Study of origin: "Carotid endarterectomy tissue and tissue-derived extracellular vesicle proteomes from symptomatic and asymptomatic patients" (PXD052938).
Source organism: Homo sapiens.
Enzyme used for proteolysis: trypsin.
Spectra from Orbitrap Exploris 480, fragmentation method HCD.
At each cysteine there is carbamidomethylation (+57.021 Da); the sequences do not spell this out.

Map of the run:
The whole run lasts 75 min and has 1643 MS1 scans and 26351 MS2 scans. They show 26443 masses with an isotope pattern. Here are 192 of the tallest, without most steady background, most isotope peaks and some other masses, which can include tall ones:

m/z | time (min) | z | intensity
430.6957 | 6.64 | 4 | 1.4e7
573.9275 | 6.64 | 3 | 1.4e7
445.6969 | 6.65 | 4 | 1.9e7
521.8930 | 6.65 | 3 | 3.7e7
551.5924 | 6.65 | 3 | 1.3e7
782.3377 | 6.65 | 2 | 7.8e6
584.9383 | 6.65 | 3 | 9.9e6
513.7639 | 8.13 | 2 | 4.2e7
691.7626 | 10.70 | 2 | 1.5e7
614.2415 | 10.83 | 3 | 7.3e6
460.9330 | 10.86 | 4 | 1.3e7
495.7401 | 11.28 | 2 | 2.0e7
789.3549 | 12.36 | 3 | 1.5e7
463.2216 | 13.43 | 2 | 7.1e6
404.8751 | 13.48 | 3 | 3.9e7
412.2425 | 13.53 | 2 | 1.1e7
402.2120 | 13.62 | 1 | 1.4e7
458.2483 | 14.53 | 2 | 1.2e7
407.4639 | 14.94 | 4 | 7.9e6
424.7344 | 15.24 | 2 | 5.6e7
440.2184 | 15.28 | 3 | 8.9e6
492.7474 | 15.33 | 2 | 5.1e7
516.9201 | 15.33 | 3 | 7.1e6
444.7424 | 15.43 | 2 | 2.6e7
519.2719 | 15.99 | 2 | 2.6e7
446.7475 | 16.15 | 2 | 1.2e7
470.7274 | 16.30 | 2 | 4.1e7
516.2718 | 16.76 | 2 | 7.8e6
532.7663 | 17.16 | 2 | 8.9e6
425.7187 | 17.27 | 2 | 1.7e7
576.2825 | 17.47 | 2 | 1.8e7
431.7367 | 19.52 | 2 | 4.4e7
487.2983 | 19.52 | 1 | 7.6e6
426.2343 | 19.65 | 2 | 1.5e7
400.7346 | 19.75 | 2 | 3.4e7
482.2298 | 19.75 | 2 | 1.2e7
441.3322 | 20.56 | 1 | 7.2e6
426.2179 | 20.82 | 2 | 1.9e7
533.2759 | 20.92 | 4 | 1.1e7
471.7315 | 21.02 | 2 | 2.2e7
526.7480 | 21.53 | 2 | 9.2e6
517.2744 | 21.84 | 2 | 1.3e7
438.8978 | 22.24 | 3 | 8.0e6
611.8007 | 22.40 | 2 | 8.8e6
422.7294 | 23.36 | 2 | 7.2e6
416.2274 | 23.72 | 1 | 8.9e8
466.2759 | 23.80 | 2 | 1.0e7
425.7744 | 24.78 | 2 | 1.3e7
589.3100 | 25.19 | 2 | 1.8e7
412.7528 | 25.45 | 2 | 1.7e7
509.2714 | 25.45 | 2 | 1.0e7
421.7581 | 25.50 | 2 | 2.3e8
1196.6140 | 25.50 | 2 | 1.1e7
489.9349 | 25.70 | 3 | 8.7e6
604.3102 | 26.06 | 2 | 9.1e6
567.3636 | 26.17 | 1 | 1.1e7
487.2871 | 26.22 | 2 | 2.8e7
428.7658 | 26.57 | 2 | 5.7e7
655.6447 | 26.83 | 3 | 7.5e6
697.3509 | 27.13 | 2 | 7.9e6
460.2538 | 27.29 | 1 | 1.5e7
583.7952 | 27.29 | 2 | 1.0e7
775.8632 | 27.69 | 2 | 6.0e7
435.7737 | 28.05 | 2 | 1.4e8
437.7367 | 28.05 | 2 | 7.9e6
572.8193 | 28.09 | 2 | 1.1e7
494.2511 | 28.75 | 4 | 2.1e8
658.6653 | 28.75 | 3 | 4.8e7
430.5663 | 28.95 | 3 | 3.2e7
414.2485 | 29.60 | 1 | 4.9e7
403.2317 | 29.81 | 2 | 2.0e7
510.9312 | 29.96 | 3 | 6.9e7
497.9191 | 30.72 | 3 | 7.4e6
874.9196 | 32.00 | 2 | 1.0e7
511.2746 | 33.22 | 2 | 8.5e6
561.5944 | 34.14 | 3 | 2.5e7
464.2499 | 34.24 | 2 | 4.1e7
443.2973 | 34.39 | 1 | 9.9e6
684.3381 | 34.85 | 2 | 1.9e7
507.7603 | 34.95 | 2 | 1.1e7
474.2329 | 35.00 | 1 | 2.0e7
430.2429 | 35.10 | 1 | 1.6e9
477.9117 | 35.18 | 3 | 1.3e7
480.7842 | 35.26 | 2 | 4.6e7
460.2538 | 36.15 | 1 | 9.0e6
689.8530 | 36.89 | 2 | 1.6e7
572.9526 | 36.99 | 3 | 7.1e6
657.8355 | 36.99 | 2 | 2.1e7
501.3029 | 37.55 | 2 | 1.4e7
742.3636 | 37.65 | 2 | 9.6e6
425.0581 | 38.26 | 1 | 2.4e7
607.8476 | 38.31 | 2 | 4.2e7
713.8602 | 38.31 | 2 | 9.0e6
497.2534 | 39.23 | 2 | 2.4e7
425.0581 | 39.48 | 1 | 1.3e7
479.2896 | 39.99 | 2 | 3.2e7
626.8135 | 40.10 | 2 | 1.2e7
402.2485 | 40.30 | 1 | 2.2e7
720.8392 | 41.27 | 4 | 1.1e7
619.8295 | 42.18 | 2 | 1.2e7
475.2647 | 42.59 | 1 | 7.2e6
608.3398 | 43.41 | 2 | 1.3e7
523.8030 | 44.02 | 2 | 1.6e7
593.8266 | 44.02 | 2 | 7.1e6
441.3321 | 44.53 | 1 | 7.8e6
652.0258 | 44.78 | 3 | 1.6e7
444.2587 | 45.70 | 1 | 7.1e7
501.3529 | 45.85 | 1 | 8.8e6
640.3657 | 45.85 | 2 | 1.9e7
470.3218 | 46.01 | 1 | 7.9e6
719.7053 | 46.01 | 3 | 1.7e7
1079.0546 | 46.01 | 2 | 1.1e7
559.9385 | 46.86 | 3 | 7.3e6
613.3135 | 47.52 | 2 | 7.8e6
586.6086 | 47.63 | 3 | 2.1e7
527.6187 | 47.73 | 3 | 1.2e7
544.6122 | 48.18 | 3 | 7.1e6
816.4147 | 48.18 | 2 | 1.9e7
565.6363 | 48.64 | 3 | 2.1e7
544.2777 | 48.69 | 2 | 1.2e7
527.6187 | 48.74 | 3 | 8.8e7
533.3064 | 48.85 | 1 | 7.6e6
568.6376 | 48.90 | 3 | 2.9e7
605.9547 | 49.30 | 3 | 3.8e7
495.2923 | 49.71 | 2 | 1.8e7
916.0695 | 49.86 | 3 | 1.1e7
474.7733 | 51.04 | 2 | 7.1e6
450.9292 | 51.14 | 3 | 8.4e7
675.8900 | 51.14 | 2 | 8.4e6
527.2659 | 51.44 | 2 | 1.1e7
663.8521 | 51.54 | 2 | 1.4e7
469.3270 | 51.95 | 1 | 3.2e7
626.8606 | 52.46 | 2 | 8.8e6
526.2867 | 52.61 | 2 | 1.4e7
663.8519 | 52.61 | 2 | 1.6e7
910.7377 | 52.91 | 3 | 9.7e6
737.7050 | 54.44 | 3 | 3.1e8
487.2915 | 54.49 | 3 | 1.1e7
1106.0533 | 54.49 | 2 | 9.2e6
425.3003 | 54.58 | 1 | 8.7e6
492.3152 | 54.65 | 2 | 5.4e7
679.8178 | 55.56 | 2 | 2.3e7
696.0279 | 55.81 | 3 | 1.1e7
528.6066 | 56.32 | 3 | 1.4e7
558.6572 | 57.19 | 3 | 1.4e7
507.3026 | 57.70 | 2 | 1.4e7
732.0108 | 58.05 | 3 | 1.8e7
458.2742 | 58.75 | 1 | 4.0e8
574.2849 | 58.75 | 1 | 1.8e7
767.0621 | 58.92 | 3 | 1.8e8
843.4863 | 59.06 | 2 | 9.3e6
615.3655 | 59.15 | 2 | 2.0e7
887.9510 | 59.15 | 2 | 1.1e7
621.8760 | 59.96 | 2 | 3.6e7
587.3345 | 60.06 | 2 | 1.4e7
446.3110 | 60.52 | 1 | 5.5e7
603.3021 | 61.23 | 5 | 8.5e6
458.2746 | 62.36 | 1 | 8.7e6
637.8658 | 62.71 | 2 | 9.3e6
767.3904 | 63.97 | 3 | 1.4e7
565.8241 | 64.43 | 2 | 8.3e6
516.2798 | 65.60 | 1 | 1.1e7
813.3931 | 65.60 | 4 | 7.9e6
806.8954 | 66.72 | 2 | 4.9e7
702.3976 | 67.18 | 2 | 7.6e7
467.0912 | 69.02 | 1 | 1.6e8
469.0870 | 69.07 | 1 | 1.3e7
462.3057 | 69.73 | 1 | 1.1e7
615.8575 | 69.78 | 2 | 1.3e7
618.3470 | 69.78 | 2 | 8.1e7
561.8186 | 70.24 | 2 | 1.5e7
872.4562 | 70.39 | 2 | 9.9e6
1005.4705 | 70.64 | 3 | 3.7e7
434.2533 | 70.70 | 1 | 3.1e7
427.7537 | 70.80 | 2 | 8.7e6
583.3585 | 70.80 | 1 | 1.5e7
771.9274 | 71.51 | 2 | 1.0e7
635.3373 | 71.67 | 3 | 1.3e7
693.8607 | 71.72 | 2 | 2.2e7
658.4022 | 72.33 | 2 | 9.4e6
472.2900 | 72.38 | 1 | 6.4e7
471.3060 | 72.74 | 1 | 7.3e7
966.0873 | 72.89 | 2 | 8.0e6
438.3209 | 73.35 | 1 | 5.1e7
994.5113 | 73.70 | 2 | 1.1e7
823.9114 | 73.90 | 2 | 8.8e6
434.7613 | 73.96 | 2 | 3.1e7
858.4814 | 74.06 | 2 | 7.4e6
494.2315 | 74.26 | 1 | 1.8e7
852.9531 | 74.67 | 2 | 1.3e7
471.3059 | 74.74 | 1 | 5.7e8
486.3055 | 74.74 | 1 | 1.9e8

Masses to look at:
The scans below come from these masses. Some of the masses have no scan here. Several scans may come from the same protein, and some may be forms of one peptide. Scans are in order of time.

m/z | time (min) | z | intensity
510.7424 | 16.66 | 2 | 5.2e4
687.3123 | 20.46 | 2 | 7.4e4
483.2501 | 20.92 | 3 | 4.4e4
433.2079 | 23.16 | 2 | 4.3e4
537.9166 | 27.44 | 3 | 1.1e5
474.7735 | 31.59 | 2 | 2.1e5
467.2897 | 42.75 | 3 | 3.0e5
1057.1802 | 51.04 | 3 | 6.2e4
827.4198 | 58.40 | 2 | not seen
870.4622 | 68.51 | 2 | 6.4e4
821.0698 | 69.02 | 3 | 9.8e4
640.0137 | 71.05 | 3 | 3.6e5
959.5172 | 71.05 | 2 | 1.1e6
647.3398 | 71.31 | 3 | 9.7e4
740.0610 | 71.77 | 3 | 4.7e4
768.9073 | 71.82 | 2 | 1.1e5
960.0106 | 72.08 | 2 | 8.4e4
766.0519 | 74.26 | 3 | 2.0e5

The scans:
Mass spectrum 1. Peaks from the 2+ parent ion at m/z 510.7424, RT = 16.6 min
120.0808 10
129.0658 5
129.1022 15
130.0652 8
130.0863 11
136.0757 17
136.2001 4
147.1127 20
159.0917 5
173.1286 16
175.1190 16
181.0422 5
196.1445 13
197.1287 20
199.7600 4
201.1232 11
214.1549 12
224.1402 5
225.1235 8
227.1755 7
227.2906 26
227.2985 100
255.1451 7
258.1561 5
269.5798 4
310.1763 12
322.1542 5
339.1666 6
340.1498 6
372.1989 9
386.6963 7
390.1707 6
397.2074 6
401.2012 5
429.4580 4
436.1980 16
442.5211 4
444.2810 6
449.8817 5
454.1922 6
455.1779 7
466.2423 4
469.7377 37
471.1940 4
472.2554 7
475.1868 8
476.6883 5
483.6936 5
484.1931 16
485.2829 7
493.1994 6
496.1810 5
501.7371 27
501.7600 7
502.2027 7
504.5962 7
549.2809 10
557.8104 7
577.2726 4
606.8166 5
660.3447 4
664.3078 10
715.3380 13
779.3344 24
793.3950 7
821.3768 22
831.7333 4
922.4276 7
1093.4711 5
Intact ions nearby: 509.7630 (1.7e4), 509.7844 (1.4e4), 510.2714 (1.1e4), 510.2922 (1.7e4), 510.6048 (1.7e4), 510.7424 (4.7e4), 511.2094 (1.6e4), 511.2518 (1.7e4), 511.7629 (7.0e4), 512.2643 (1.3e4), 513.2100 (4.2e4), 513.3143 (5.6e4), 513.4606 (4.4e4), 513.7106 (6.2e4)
Putative IDs:
1. QLDDLNM(ox)R [0.99]
Source protein: Utrophin (UTRN, P46939)
Fragment matches:
m/z 175.12: y(1)
m/z 214.15: a(2)
m/z 224.14: b(2)-H2O
m/z 225.12: b(2)-NH3
m/z 258.16: y(2)-CH4SO
m/z 322.15: y(2)
m/z 339.17: b(3)-H2O
m/z 340.15: b(3)-NH3
m/z 372.20: y(3)-CH4SO
m/z 390.17: y(6)^2
m/z 436.20: y(3)
m/z 454.19: b(4)-H2O
m/z 455.18: b(4)-NH3
m/z 485.28: y(4)-CH4SO
m/z 501.74: precursor-H2O^2
m/z 549.28: y(4)
m/z 664.31: y(5)
m/z 715.34: y(6)-CH4SO
m/z 779.33: y(6)

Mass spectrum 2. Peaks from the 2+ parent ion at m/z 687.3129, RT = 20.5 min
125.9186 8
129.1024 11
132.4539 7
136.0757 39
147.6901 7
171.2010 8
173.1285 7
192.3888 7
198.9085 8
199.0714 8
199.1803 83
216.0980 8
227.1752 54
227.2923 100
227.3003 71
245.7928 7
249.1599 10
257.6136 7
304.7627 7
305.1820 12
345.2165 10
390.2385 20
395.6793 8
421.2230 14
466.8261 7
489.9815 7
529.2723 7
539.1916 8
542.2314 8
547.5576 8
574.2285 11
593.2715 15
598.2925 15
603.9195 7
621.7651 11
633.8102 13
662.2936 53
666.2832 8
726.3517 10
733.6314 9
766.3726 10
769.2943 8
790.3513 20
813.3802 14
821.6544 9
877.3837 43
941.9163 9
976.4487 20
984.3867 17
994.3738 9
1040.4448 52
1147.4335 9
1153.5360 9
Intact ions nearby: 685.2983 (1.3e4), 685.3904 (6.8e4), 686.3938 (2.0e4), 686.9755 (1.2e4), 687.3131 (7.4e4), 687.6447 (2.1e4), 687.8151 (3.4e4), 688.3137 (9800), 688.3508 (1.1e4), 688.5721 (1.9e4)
Putative IDs:
1. ILYSQCGDVM(diox)R [0.35]
Source protein: Myosin light polypeptide 6 (MYL6, P60660) (or a close relative), if the peptide is right
Fragment matches:
m/z 136.08: Y immonium
m/z 199.18: a(2)
m/z 227.18: b(2)
m/z 390.24: b(3)
m/z 539.19: internal YSQC
m/z 574.23: y(9)^2
m/z 621.77: y(10)-H2O^2
m/z 769.29: y(6)
m/z 984.39: y(8)

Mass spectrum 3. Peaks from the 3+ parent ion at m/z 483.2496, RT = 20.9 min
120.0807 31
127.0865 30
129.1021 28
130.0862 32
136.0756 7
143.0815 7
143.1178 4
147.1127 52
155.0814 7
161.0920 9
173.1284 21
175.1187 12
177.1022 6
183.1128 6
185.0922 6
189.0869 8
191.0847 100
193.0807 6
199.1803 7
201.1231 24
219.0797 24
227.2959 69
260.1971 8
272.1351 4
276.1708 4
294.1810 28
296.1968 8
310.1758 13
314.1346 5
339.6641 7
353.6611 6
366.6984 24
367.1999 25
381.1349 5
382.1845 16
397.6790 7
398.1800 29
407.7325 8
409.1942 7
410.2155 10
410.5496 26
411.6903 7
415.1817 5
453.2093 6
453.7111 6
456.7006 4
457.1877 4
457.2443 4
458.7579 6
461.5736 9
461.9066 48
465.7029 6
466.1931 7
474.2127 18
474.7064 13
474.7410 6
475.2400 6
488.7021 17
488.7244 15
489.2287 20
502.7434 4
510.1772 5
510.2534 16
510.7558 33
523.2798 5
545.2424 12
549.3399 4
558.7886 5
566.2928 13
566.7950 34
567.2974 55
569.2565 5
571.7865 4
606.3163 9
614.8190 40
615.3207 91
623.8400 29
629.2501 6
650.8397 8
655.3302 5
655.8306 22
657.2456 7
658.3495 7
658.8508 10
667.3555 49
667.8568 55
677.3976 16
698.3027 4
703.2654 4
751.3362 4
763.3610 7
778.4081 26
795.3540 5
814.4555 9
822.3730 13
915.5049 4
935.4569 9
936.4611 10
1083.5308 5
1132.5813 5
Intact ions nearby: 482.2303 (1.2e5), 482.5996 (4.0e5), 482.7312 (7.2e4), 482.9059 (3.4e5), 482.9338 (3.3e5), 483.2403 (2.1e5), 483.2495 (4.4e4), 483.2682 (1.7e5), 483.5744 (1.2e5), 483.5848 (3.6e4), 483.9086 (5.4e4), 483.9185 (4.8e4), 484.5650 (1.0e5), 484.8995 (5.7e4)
Putative IDs: unknown

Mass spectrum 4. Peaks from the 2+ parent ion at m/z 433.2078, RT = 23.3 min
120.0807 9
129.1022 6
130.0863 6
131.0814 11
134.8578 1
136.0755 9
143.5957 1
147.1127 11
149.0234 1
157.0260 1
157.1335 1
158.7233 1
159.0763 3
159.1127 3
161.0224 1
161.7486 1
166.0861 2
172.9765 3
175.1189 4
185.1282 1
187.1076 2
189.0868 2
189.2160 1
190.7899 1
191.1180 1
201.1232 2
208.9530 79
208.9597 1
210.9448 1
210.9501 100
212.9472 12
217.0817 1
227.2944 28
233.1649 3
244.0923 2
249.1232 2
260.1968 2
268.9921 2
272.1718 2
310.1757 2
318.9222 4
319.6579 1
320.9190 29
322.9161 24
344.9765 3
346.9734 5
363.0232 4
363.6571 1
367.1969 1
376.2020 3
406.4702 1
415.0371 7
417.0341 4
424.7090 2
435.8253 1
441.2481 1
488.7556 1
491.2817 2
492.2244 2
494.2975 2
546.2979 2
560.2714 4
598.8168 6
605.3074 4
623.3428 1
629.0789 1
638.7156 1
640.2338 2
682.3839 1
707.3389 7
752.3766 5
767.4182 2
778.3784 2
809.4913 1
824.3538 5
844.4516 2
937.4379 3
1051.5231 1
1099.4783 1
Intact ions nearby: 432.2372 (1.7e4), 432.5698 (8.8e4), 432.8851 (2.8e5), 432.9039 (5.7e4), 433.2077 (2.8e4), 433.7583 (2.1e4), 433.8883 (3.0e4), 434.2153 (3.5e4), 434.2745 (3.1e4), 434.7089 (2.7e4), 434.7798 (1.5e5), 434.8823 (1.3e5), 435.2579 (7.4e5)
Putative IDs:
1. SAFSYYK [0.90]
Source protein: Galactose-3-O-sulfotransferase 4 (GAL3ST4, Q96RP7)
Fragment matches:
m/z 120.08: F immonium
m/z 129.10: y(1)-H2O
m/z 130.09: y(1)-NH3
m/z 131.08: a(2)
m/z 136.08: Y immonium
m/z 147.11: y(1)
m/z 159.08: b(2)
m/z 310.18: y(2)
m/z 560.27: y(4)
m/z 707.34: y(5)
m/z 778.38: y(6)

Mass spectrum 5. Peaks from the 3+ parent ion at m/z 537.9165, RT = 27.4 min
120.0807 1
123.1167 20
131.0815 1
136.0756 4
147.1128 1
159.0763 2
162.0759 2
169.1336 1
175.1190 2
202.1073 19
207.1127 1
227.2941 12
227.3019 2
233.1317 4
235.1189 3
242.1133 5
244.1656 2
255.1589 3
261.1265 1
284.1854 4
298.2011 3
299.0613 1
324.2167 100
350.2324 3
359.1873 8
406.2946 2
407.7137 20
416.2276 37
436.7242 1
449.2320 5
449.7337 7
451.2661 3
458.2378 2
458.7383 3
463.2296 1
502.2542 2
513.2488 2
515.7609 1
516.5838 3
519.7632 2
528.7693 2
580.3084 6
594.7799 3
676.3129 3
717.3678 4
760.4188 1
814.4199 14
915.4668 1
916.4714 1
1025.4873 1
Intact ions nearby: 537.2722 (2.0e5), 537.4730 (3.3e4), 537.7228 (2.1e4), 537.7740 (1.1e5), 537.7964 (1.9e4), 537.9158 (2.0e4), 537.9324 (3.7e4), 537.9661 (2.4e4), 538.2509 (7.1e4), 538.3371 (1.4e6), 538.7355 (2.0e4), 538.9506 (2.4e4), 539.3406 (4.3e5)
Putative IDs:
1. M(ox)LYYGEEHELSPK [0.90]
Source protein: Laminin subunit alpha-4 (LAMA4, Q16363)
Fragment matches:
m/z 136.08: Y immonium
m/z 147.11: y(1)
m/z 233.13: a(2)
m/z 244.17: y(2)
m/z 261.13: b(2)
m/z 513.25: y(9)^2
m/z 516.58: precursor-CH4SO^3
m/z 594.78: y(10)^2
m/z 676.31: y(11)^2
m/z 1025.49: y(9)

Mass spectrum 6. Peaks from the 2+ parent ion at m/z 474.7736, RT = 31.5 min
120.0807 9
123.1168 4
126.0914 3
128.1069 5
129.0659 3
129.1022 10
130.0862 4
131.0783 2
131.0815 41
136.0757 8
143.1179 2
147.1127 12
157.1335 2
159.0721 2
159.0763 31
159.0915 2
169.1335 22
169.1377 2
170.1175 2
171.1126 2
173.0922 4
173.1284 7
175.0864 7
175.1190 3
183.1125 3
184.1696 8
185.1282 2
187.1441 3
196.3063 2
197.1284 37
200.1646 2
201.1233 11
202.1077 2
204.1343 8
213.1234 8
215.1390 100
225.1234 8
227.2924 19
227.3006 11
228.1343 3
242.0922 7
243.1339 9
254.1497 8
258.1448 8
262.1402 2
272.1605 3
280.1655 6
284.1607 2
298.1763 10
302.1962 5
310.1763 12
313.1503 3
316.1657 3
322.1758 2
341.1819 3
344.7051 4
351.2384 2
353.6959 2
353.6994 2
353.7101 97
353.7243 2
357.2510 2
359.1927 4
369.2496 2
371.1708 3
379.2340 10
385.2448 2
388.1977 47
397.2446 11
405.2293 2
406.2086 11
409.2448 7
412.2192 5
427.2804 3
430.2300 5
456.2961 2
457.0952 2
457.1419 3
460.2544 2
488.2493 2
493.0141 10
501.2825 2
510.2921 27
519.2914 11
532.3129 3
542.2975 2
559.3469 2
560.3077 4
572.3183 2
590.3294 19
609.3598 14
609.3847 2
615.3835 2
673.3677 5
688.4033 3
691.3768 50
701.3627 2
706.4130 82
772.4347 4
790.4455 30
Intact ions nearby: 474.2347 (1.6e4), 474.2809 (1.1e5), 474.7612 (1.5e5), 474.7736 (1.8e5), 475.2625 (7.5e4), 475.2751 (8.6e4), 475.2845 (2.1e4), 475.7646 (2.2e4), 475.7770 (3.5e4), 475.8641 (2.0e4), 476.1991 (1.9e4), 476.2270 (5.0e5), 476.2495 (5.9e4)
Putative IDs:
1. EIPVTVYK [0.99]
Source protein: a variant or close relative of Periostin (POSTN, Q15063)
Fragment matches:
m/z 129.10: y(1)-H2O
m/z 130.09: y(1)-NH3
m/z 136.08: Y immonium
m/z 147.11: y(1)
m/z 215.14: a(2)
m/z 225.12: b(2)-H2O
m/z 243.13: b(2)
m/z 280.17: internal PVT-H2O
m/z 298.18: internal PVT
m/z 310.18: y(2)
m/z 322.18: b(3)-H2O
m/z 344.71: y(6)-H2O^2
m/z 353.71: y(6)^2
m/z 397.24: internal PVTV
m/z 409.24: y(3)
m/z 510.29: y(4)
m/z 560.31: internal PVTVY
m/z 609.36: y(5)
m/z 688.40: y(6)-H2O
m/z 706.41: y(6)

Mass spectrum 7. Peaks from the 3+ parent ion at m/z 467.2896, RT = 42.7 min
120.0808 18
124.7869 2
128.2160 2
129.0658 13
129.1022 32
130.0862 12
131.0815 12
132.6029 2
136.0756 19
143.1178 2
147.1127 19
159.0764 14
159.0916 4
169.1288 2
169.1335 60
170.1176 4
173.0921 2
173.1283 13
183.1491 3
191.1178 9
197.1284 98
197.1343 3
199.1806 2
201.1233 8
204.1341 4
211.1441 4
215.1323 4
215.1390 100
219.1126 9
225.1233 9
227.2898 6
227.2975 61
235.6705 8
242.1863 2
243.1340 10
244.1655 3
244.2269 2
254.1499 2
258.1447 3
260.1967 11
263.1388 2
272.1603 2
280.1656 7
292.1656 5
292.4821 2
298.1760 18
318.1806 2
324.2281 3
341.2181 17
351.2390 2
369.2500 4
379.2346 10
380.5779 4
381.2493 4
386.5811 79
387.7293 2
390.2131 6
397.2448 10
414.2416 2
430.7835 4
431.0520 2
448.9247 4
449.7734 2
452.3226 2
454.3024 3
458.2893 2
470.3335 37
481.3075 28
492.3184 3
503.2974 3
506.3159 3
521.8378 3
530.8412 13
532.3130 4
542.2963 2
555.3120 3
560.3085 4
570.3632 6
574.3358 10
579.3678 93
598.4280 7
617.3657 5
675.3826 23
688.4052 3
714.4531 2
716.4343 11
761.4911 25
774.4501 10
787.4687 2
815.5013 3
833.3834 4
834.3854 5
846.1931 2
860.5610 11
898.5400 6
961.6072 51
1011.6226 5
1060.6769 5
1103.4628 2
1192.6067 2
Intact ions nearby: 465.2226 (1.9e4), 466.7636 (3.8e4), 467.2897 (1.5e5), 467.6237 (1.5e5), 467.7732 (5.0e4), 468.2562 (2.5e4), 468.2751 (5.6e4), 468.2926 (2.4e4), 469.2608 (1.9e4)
Compared with scan 6, this peptide measures about 451.31 Da heavier. The peaks in common include that scan's b(2) and y(1). Moved by the same mass, divided by the ion's charge: scan 6's y(2) to 761.49 (y(6) here), y(3) to 860.56 (y(7) here), y(4) to 961.61 (y(8) here), y(5) to 1060.68 (y(9) here), y(6)^2 to 579.37 (y(10)^2 here).
Putative IDs:
1. EIPVTVYKPIIK [0.99]
Source protein: a variant or close relative of Periostin (POSTN, Q15063)
Fragment matches:
m/z 129.10: y(1)-H2O
m/z 130.09: y(1)-NH3
m/z 136.08: Y immonium
m/z 147.11: y(1)
m/z 169.13: internal PV-CO
m/z 173.13: internal VT-CO
m/z 183.15: internal IP-CO
m/z 197.13: internal PV
m/z 201.12: internal VT
m/z 211.14: internal IP
m/z 215.14: a(2)
m/z 225.12: b(2)-H2O
m/z 235.67: y(4)^2
m/z 242.19: y(2)-H2O
m/z 243.13: b(2)
m/z 260.20: y(2)
m/z 263.14: internal VY
m/z 280.17: internal PVT-H2O
m/z 292.17: internal YK
m/z 298.18: internal PVT
m/z 324.23: internal PII
m/z 381.25: y(6)^2
m/z 386.58: y(10)^3
m/z 397.24: internal PVTV
m/z 430.78: y(7)^2
m/z 452.32: y(4)-H2O
m/z 470.33: y(4)
m/z 481.31: y(8)^2
m/z 521.84: y(9)-H2O^2
m/z 530.84: y(9)^2
m/z 560.31: internal PVTVY
m/z 570.36: y(10)-H2O^2
m/z 579.37: y(10)^2
m/z 598.43: y(5)
m/z 688.41: internal PVTVYK
m/z 761.49: y(6)
m/z 860.56: y(7)
m/z 961.61: y(8)
m/z 1060.68: y(9)
Probably co-isolated: FAVYLPPK, charge 2, m/z 467.77; its peaks: b(2) 219.11, y(2) 244.17, b(3) 318.18, y(3) 341.22, y(4) 454.30, y(5) 617.37, y(6) 716.43, y(7) 787.47

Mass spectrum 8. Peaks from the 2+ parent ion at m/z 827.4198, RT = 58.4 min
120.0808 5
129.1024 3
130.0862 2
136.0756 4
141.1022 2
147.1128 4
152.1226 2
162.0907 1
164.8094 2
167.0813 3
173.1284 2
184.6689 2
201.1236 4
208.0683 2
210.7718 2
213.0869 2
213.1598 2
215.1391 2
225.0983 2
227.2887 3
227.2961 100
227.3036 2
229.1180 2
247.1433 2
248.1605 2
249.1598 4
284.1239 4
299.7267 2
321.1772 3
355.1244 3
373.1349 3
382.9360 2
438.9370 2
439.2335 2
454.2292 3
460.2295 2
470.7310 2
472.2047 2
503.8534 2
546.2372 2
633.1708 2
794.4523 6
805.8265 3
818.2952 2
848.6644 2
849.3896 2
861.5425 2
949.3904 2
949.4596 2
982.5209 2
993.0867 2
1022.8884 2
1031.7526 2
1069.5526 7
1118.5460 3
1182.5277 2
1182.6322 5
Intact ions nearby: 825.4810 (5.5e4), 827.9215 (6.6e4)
Putative IDs:
1. EDQVLSYINGVTTSK [0.90]
Source protein: Endothelial cell-selective adhesion molecule (ESAM, Q96AP7)
Fragment matches:
m/z 129.10: y(1)-H2O
m/z 130.09: y(1)-NH3
m/z 136.08: Y immonium
m/z 147.11: y(1)
m/z 355.12: b(3)-H2O
m/z 373.13: b(3)
m/z 472.20: b(4)
m/z 982.52: y(9)
m/z 1069.55: y(10)
m/z 1182.63: y(11)

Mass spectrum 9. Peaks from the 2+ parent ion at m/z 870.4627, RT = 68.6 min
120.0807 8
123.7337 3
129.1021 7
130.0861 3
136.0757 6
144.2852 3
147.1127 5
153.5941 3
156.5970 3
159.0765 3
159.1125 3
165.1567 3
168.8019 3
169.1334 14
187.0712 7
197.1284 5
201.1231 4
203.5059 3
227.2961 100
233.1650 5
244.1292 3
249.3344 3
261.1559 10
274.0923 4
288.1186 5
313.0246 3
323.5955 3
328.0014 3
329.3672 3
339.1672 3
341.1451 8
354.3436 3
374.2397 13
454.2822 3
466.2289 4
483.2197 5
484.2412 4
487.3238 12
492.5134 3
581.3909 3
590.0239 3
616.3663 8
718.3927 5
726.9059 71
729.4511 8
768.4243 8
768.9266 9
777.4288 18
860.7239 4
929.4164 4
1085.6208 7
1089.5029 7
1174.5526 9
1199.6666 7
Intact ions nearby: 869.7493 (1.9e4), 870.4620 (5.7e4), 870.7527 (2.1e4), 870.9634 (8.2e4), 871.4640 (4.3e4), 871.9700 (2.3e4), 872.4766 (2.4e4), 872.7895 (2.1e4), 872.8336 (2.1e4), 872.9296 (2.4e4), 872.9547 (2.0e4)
Putative IDs:
1. ADTPVGNDQLLEILNK [0.99]
Source protein: Periostin (POSTN, Q15063)
Fragment matches:
m/z 129.10: y(1)-H2O
m/z 130.09: y(1)-NH3
m/z 147.11: y(1)
m/z 159.08: a(2)
m/z 169.13: internal PV-CO
m/z 187.07: b(2)
m/z 197.13: internal PV
m/z 244.13: y(2)-NH3
m/z 261.16: y(2)
m/z 288.12: b(3)
m/z 374.24: y(3)
m/z 466.23: b(5)-H2O
m/z 483.22: internal PVGND
m/z 484.24: b(5)
m/z 487.32: y(4)
m/z 616.37: y(5)
m/z 718.39: y(13)-NH3^2
m/z 726.91: y(13)^2
m/z 729.45: y(6)
m/z 768.42: y(14)-H2O^2
m/z 768.93: y(14)-H2O^2+i
m/z 777.43: y(14)^2
m/z 1085.62: y(9)
m/z 1199.67: y(10)

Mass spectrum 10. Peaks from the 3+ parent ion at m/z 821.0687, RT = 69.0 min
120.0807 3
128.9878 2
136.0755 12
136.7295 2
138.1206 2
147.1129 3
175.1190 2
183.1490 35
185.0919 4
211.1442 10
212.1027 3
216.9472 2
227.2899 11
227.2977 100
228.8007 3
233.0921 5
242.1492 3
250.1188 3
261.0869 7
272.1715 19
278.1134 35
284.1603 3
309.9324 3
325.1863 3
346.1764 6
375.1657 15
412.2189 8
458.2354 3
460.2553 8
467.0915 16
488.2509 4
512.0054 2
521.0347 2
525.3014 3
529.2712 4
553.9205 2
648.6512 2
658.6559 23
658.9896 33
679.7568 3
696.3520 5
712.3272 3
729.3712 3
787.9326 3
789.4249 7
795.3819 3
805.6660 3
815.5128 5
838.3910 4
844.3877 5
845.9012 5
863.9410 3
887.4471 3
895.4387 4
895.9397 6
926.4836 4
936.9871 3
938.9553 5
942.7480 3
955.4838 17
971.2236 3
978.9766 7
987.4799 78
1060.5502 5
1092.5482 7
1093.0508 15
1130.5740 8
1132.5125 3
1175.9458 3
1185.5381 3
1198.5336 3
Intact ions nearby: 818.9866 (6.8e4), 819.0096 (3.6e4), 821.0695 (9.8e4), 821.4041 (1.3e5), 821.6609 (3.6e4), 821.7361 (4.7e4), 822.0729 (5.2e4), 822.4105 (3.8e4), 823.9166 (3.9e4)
Putative IDs:
1. YNPIPSVQLM(ox)GN(deam)GFHFLAGEPR [0.90]
2. YNPIPSVQ(deam)LM(ox)GNGFHFLAGEPR [0.05]
The site of the modification is ambiguous.
Source protein: Complement component C6 (C6, P13671)
Fragment matches under the best match:
m/z 120.08: F immonium
m/z 136.08: Y immonium
m/z 175.12: y(1)
m/z 242.15: internal LAG
m/z 250.12: a(2)
m/z 261.09: b(2)-NH3
m/z 272.17: y(2)
m/z 278.11: b(2)
m/z 284.16: internal PSV
m/z 325.19: internal NPI
m/z 375.17: b(3)
m/z 412.22: internal PSVQ
m/z 458.24: y(4)
m/z 460.26: a(4)
m/z 488.25: b(4)
m/z 525.30: internal PSVQL
m/z 529.27: y(5)
m/z 696.35: y(19)^3
m/z 789.42: y(7)
m/z 845.90: y(15)^2
m/z 895.44: y(16)^2
m/z 895.94: y(16)^2+i
m/z 926.48: y(8)
m/z 938.96: y(17)^2
m/z 955.48: y(18)-CH4SO^2
m/z 987.48: y(18)^2
m/z 1060.55: y(20)-CH4SO^2
m/z 1092.55: y(20)^2
m/z 1093.05: y(20)^2+i
m/z 1130.57: y(10)

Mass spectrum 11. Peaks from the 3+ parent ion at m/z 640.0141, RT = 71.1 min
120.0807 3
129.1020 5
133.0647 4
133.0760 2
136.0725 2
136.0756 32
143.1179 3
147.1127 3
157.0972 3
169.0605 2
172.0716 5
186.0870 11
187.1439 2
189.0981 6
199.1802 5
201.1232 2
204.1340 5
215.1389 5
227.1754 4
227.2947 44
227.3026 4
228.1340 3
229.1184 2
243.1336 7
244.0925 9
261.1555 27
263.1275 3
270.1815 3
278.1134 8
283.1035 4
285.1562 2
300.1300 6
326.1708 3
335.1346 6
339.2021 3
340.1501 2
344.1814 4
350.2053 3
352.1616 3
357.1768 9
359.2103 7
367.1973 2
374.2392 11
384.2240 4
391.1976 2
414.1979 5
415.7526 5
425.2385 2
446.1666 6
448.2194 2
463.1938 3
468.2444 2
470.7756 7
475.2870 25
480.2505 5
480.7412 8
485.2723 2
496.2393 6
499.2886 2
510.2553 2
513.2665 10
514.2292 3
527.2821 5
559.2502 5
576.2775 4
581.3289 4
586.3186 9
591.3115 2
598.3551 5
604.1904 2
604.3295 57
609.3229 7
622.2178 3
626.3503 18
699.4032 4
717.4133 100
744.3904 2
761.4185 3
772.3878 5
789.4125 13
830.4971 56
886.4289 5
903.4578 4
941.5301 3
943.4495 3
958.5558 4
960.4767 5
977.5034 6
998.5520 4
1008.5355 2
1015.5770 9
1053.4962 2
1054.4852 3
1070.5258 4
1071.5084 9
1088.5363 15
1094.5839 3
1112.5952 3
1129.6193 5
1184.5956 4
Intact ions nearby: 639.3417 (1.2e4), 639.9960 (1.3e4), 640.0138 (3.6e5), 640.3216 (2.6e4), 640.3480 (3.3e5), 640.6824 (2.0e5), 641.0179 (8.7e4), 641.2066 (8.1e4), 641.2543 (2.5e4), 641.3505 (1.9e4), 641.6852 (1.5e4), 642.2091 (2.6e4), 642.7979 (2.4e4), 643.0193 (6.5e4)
Putative IDs:
1. VGLNELYNGQILETIGGK [0.99]
Source protein: Periostin (POSTN, Q15063)
Fragment matches:
m/z 129.10: a(2)
m/z 136.08: Y immonium
m/z 147.11: y(1)
m/z 157.10: b(2)
m/z 172.07: internal NG
m/z 186.09: internal GQ
m/z 187.14: internal TI-CO
m/z 199.18: internal IL-CO
m/z 204.13: y(2)
m/z 215.14: internal TI
m/z 227.18: internal IL
m/z 228.13: internal LN
m/z 243.13: internal EL
m/z 244.09: internal NE
m/z 261.16: y(3)
m/z 270.18: b(3)
m/z 278.11: internal YN
m/z 285.16: internal GLN
m/z 300.13: internal NGQ
m/z 326.17: internal LET-H2O
m/z 335.13: internal YNG
m/z 344.18: internal LET
m/z 350.21: y(7)-H2O^2
m/z 357.18: internal LNE
m/z 359.21: y(7)^2
m/z 367.20: b(4)-NH3
m/z 374.24: y(4)
m/z 384.22: b(4)
m/z 391.20: internal LYN
m/z 414.20: internal GLNE
m/z 415.75: y(8)^2
m/z 448.22: internal LYNG
m/z 463.19: internal YNGQ
m/z 470.78: y(9)-H2O^2
m/z 475.29: y(5)
m/z 485.27: a(5)
m/z 496.24: b(5)-NH3
m/z 499.29: y(10)-H2O^2
m/z 513.27: b(5)
m/z 586.32: y(6)-H2O
m/z 598.36: a(6)
m/z 604.33: y(6)
m/z 609.32: b(6)-NH3
m/z 626.35: b(6)
m/z 699.40: y(7)-H2O
m/z 717.41: y(7)
m/z 761.42: a(7)
m/z 772.39: b(7)-NH3
m/z 789.41: b(7)
m/z 830.50: y(8)
m/z 886.43: b(8)-NH3
m/z 903.46: b(8)
m/z 941.53: y(9)-NH3
m/z 943.45: b(9)-NH3
m/z 958.56: y(9)
m/z 960.48: b(9)
m/z 998.55: y(10)-NH3
m/z 1015.58: y(10)
m/z 1070.53: b(10)-H2O
m/z 1071.51: b(10)-NH3
m/z 1088.54: b(10)
m/z 1112.60: y(11)-NH3
m/z 1129.62: y(11)
m/z 1184.60: b(11)-NH3

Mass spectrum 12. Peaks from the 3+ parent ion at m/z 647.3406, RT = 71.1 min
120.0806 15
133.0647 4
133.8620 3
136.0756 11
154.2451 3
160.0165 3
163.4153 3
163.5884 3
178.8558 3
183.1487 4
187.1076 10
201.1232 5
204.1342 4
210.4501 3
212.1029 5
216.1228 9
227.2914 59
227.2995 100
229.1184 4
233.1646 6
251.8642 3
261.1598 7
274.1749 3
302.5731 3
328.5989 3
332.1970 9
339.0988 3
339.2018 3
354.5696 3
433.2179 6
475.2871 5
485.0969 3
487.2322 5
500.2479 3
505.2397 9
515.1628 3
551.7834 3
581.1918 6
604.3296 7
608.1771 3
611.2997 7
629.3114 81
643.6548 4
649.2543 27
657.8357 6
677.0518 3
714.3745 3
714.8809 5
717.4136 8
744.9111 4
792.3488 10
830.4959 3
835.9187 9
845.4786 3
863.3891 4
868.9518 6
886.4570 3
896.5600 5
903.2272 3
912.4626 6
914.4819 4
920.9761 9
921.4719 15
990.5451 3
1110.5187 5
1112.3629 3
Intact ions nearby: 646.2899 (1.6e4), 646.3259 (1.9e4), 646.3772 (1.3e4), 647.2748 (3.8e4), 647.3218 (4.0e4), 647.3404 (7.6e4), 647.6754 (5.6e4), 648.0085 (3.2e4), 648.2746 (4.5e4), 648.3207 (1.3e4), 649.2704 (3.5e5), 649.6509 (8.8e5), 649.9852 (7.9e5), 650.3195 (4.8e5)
Putative IDs: unknown

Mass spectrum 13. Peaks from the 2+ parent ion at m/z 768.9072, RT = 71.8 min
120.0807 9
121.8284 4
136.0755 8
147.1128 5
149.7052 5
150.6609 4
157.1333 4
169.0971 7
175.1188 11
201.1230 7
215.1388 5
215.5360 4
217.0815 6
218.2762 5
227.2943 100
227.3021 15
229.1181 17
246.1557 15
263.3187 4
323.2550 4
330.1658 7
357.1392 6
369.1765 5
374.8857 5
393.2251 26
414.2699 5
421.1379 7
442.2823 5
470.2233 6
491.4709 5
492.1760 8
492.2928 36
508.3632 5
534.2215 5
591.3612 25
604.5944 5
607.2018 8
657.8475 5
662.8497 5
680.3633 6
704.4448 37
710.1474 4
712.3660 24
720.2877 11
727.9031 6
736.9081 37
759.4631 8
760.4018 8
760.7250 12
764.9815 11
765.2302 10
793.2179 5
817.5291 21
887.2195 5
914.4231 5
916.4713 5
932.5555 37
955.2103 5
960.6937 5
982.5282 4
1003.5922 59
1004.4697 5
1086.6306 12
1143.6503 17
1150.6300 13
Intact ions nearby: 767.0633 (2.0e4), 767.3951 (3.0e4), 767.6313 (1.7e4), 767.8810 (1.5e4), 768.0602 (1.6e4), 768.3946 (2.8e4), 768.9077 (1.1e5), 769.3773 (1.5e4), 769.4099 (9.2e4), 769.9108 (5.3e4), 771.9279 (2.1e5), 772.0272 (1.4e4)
Putative IDs:
1. IN(deam)TGM(ox)ADILVVFAR [0.99]
Source protein: Macrophage metalloelastase (MMP12, P39900)
Fragment matches:
m/z 120.08: F immonium
m/z 175.12: y(1)
m/z 201.12: a(2)
m/z 217.08: internal N(deam)T
m/z 229.12: b(2)
m/z 246.16: y(2)
m/z 330.17: b(3)
m/z 369.18: b(4)-H2O
m/z 393.23: y(3)
m/z 421.14: internal N(deam)TGM(ox)
m/z 470.22: b(5)-CH4SO
m/z 492.29: y(4)
m/z 534.22: b(5)
m/z 591.36: y(5)
m/z 680.36: y(13)-CH4SO^2
m/z 704.44: y(6)
m/z 712.37: y(13)^2
m/z 720.29: b(7)
m/z 736.91: precursor-CH4SO^2
m/z 760.40: precursor-NH3^2
m/z 817.53: y(7)
m/z 932.56: y(8)
m/z 1003.59: y(9)
m/z 1086.63: y(10)-CH4SO
m/z 1143.65: y(11)-CH4SO
m/z 1150.63: y(10)

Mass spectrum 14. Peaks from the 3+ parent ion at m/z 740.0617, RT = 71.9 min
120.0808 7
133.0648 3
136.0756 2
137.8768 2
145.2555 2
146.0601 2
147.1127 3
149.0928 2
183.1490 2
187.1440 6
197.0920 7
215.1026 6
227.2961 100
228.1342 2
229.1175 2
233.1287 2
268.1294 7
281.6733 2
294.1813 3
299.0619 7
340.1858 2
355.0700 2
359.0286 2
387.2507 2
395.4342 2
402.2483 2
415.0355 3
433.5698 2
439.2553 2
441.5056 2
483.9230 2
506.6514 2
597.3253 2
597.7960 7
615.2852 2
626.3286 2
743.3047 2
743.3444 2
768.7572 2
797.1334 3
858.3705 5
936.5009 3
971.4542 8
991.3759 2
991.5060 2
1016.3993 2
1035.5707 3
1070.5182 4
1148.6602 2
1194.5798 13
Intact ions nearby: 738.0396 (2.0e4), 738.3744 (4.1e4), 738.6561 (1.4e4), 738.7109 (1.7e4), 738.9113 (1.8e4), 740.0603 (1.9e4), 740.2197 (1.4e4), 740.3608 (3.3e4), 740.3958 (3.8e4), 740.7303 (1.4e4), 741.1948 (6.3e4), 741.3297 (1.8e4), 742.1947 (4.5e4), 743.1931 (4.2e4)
Putative IDs:
1. TLEGPVPLEVIVIDQNDNRP [0.90]
Source protein: Cadherin-13 (CDH13, P55290)
Fragment matches:
m/z 187.14: a(2)
m/z 597.33: b(6)
m/z 615.29: y(5)
m/z 743.34: y(6)
m/z 858.37: y(7)
m/z 936.50: b(9)
m/z 971.45: y(8)
m/z 1035.57: b(10)
m/z 1070.52: y(9)
m/z 1148.66: b(11)

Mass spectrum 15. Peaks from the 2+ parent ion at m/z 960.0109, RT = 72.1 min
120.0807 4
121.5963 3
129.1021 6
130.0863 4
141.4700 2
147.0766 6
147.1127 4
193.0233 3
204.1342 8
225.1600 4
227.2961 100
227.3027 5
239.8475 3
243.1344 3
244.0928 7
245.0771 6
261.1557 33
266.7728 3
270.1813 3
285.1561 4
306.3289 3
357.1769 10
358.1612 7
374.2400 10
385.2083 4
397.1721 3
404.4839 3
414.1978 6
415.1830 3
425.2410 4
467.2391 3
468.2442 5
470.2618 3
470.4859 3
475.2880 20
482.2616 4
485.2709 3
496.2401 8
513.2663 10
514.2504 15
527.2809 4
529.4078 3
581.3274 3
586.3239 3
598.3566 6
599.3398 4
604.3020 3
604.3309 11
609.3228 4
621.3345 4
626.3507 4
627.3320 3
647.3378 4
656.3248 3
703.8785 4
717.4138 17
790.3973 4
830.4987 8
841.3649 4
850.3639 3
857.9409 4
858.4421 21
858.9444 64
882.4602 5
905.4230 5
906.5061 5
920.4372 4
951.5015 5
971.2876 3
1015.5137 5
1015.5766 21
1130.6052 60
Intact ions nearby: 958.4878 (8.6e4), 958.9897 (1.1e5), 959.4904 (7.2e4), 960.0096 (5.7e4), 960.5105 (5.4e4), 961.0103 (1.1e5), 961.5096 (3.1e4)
Relative to scan 11, this peptide measures about 0.99 Da heavier. Shared peaks include that scan's y(2), y(3), y(4), y(5), y(6), y(7), y(8) and y(10). Moved by the same mass: that scan's y(11) to 1130.61.
Putative IDs:
1. VGLNELYN(deam)GQILETIGGK [0.95]
Source protein: Periostin (POSTN, Q15063)
Fragment matches:
m/z 129.10: a(2)
m/z 130.09: y(1)-NH3
m/z 147.11: y(1)
m/z 204.13: y(2)
m/z 261.16: y(3)
m/z 270.18: b(3)
m/z 285.16: internal GLN
m/z 357.18: internal LNE
m/z 374.24: y(4)
m/z 414.20: internal GLNE
m/z 470.26: internal LNEL
m/z 475.29: y(5)
m/z 485.27: a(5)
m/z 496.24: b(5)-NH3
m/z 513.27: b(5)
m/z 586.32: y(6)-H2O
m/z 598.36: a(6)
m/z 604.33: y(6)
m/z 609.32: b(6)-NH3
m/z 626.35: b(6)
m/z 647.34: y(12)^2
m/z 703.88: y(13)^2
m/z 717.41: y(7)
m/z 830.50: y(8)
m/z 951.50: precursor-NH3^2
m/z 1015.58: y(10)
m/z 1130.61: y(11)

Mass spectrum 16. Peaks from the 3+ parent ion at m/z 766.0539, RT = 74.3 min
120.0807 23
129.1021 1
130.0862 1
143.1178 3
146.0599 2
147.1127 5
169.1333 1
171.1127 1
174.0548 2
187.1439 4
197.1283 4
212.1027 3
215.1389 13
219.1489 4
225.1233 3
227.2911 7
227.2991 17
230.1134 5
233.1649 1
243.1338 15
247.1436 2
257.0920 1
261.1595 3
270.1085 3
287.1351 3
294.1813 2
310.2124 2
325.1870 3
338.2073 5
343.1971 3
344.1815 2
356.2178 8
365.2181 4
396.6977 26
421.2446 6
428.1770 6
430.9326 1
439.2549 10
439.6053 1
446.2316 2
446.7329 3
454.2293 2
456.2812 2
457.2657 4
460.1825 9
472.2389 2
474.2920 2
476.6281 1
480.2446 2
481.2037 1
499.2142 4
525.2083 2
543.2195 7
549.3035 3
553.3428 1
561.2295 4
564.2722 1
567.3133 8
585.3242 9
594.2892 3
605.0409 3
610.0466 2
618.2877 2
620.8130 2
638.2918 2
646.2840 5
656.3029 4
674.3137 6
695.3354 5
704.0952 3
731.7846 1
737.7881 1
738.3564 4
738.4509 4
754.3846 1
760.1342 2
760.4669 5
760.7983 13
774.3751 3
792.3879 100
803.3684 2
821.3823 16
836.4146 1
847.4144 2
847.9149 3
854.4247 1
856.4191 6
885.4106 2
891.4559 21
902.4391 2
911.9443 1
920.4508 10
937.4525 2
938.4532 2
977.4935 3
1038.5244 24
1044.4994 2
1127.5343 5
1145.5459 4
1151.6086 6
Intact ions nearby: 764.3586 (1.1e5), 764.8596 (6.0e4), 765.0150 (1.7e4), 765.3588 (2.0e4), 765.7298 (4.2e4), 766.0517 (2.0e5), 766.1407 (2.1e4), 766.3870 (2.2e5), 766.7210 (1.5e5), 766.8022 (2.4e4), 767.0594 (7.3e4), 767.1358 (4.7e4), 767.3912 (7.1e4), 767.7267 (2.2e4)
Putative IDs:
1. ELLTQPGDW(kyn)TLFVPTNDAFK [0.90]
Source protein: Periostin (POSTN, Q15063)
Fragment matches:
m/z 120.08: F immonium
m/z 129.10: y(1)-H2O
m/z 130.09: y(1)-NH3
m/z 147.11: y(1)
m/z 169.13: internal VP-CO
m/z 197.13: internal VP
m/z 212.10: internal TQ-H2O
m/z 215.14: a(2)
m/z 219.15: internal FV-CO
m/z 225.12: b(2)-H2O
m/z 230.11: internal TQ
m/z 233.16: internal LF-CO
m/z 243.13: b(2)
m/z 247.14: internal FV
m/z 261.16: internal LF
m/z 270.11: internal PGD
m/z 294.18: y(2)
m/z 325.19: internal LTQ-H2O
m/z 338.21: b(3)-H2O
m/z 343.20: internal LTQ
m/z 356.22: b(3)
m/z 365.22: y(3)
m/z 396.70: y(7)^2
m/z 428.18: internal PTND
m/z 439.25: b(4)-H2O
m/z 446.23: y(8)^2
m/z 446.73: y(8)^2+i
m/z 456.28: internal LLTQ
m/z 457.27: b(4)
m/z 460.18: internal PGDW(kyn)
m/z 480.24: y(4)
m/z 499.21: internal PTNDA
m/z 561.23: internal PGDW(kyn)T
m/z 567.31: b(5)-H2O
m/z 585.32: b(5)
m/z 594.29: y(5)
m/z 646.28: internal PTNDAF
m/z 674.31: internal PGDW(kyn)TL
m/z 695.34: y(6)
m/z 774.38: y(7)-H2O
m/z 792.39: y(7)
m/z 836.41: b(8)-H2O
m/z 847.41: y(15)-H2O^2
m/z 847.91: y(15)-H2O^2+i
m/z 854.42: b(8)
m/z 856.42: y(15)^2
m/z 891.46: y(8)
m/z 920.45: y(16)^2
m/z 1038.52: y(9)
m/z 1044.50: b(9)
m/z 1127.53: b(10)-H2O
m/z 1145.55: b(10)
m/z 1151.61: y(10)

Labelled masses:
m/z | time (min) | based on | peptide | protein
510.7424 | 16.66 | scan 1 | QLDDLNM(ox)R | UTRN
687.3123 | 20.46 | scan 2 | ILYSQCGDVM(diox)R (only a guess) | MYL6 (or a close relative), if the peptide is right
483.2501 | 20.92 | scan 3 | unknown | -
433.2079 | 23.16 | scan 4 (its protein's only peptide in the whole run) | SAFSYYK | GAL3ST4 (rests on one peptide)
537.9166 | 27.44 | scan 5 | M(ox)LYYGEEHELSPK | LAMA4
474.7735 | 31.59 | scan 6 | EIPVTVYK | a variant or close relative of POSTN
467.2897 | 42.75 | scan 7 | EIPVTVYKPIIK | a variant or close relative of POSTN
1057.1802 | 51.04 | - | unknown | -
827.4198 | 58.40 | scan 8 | EDQVLSYINGVTTSK | ESAM
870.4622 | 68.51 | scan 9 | ADTPVGNDQLLEILNK | POSTN
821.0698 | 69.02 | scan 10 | YNPIPSVQLM(ox)GN(deam)GFHFLAGEPR (site uncertain) | C6
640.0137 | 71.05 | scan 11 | VGLNELYNGQILETIGGK | POSTN
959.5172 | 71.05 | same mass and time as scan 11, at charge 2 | VGLNELYNGQILETIGGK | POSTN
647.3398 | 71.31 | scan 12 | unknown | -
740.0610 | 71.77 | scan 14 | TLEGPVPLEVIVIDQNDNRP | CDH13
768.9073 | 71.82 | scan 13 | IN(deam)TGM(ox)ADILVVFAR | MMP12
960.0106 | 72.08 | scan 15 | VGLNELYN(deam)GQILETIGGK | POSTN
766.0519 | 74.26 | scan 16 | ELLTQPGDW(kyn)TLFVPTNDAFK | POSTN

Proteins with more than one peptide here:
- Scans 6, 7, 9, 11, 15 and 16: 5 peptides of Periostin (POSTN, Q15063) or of its close relatives.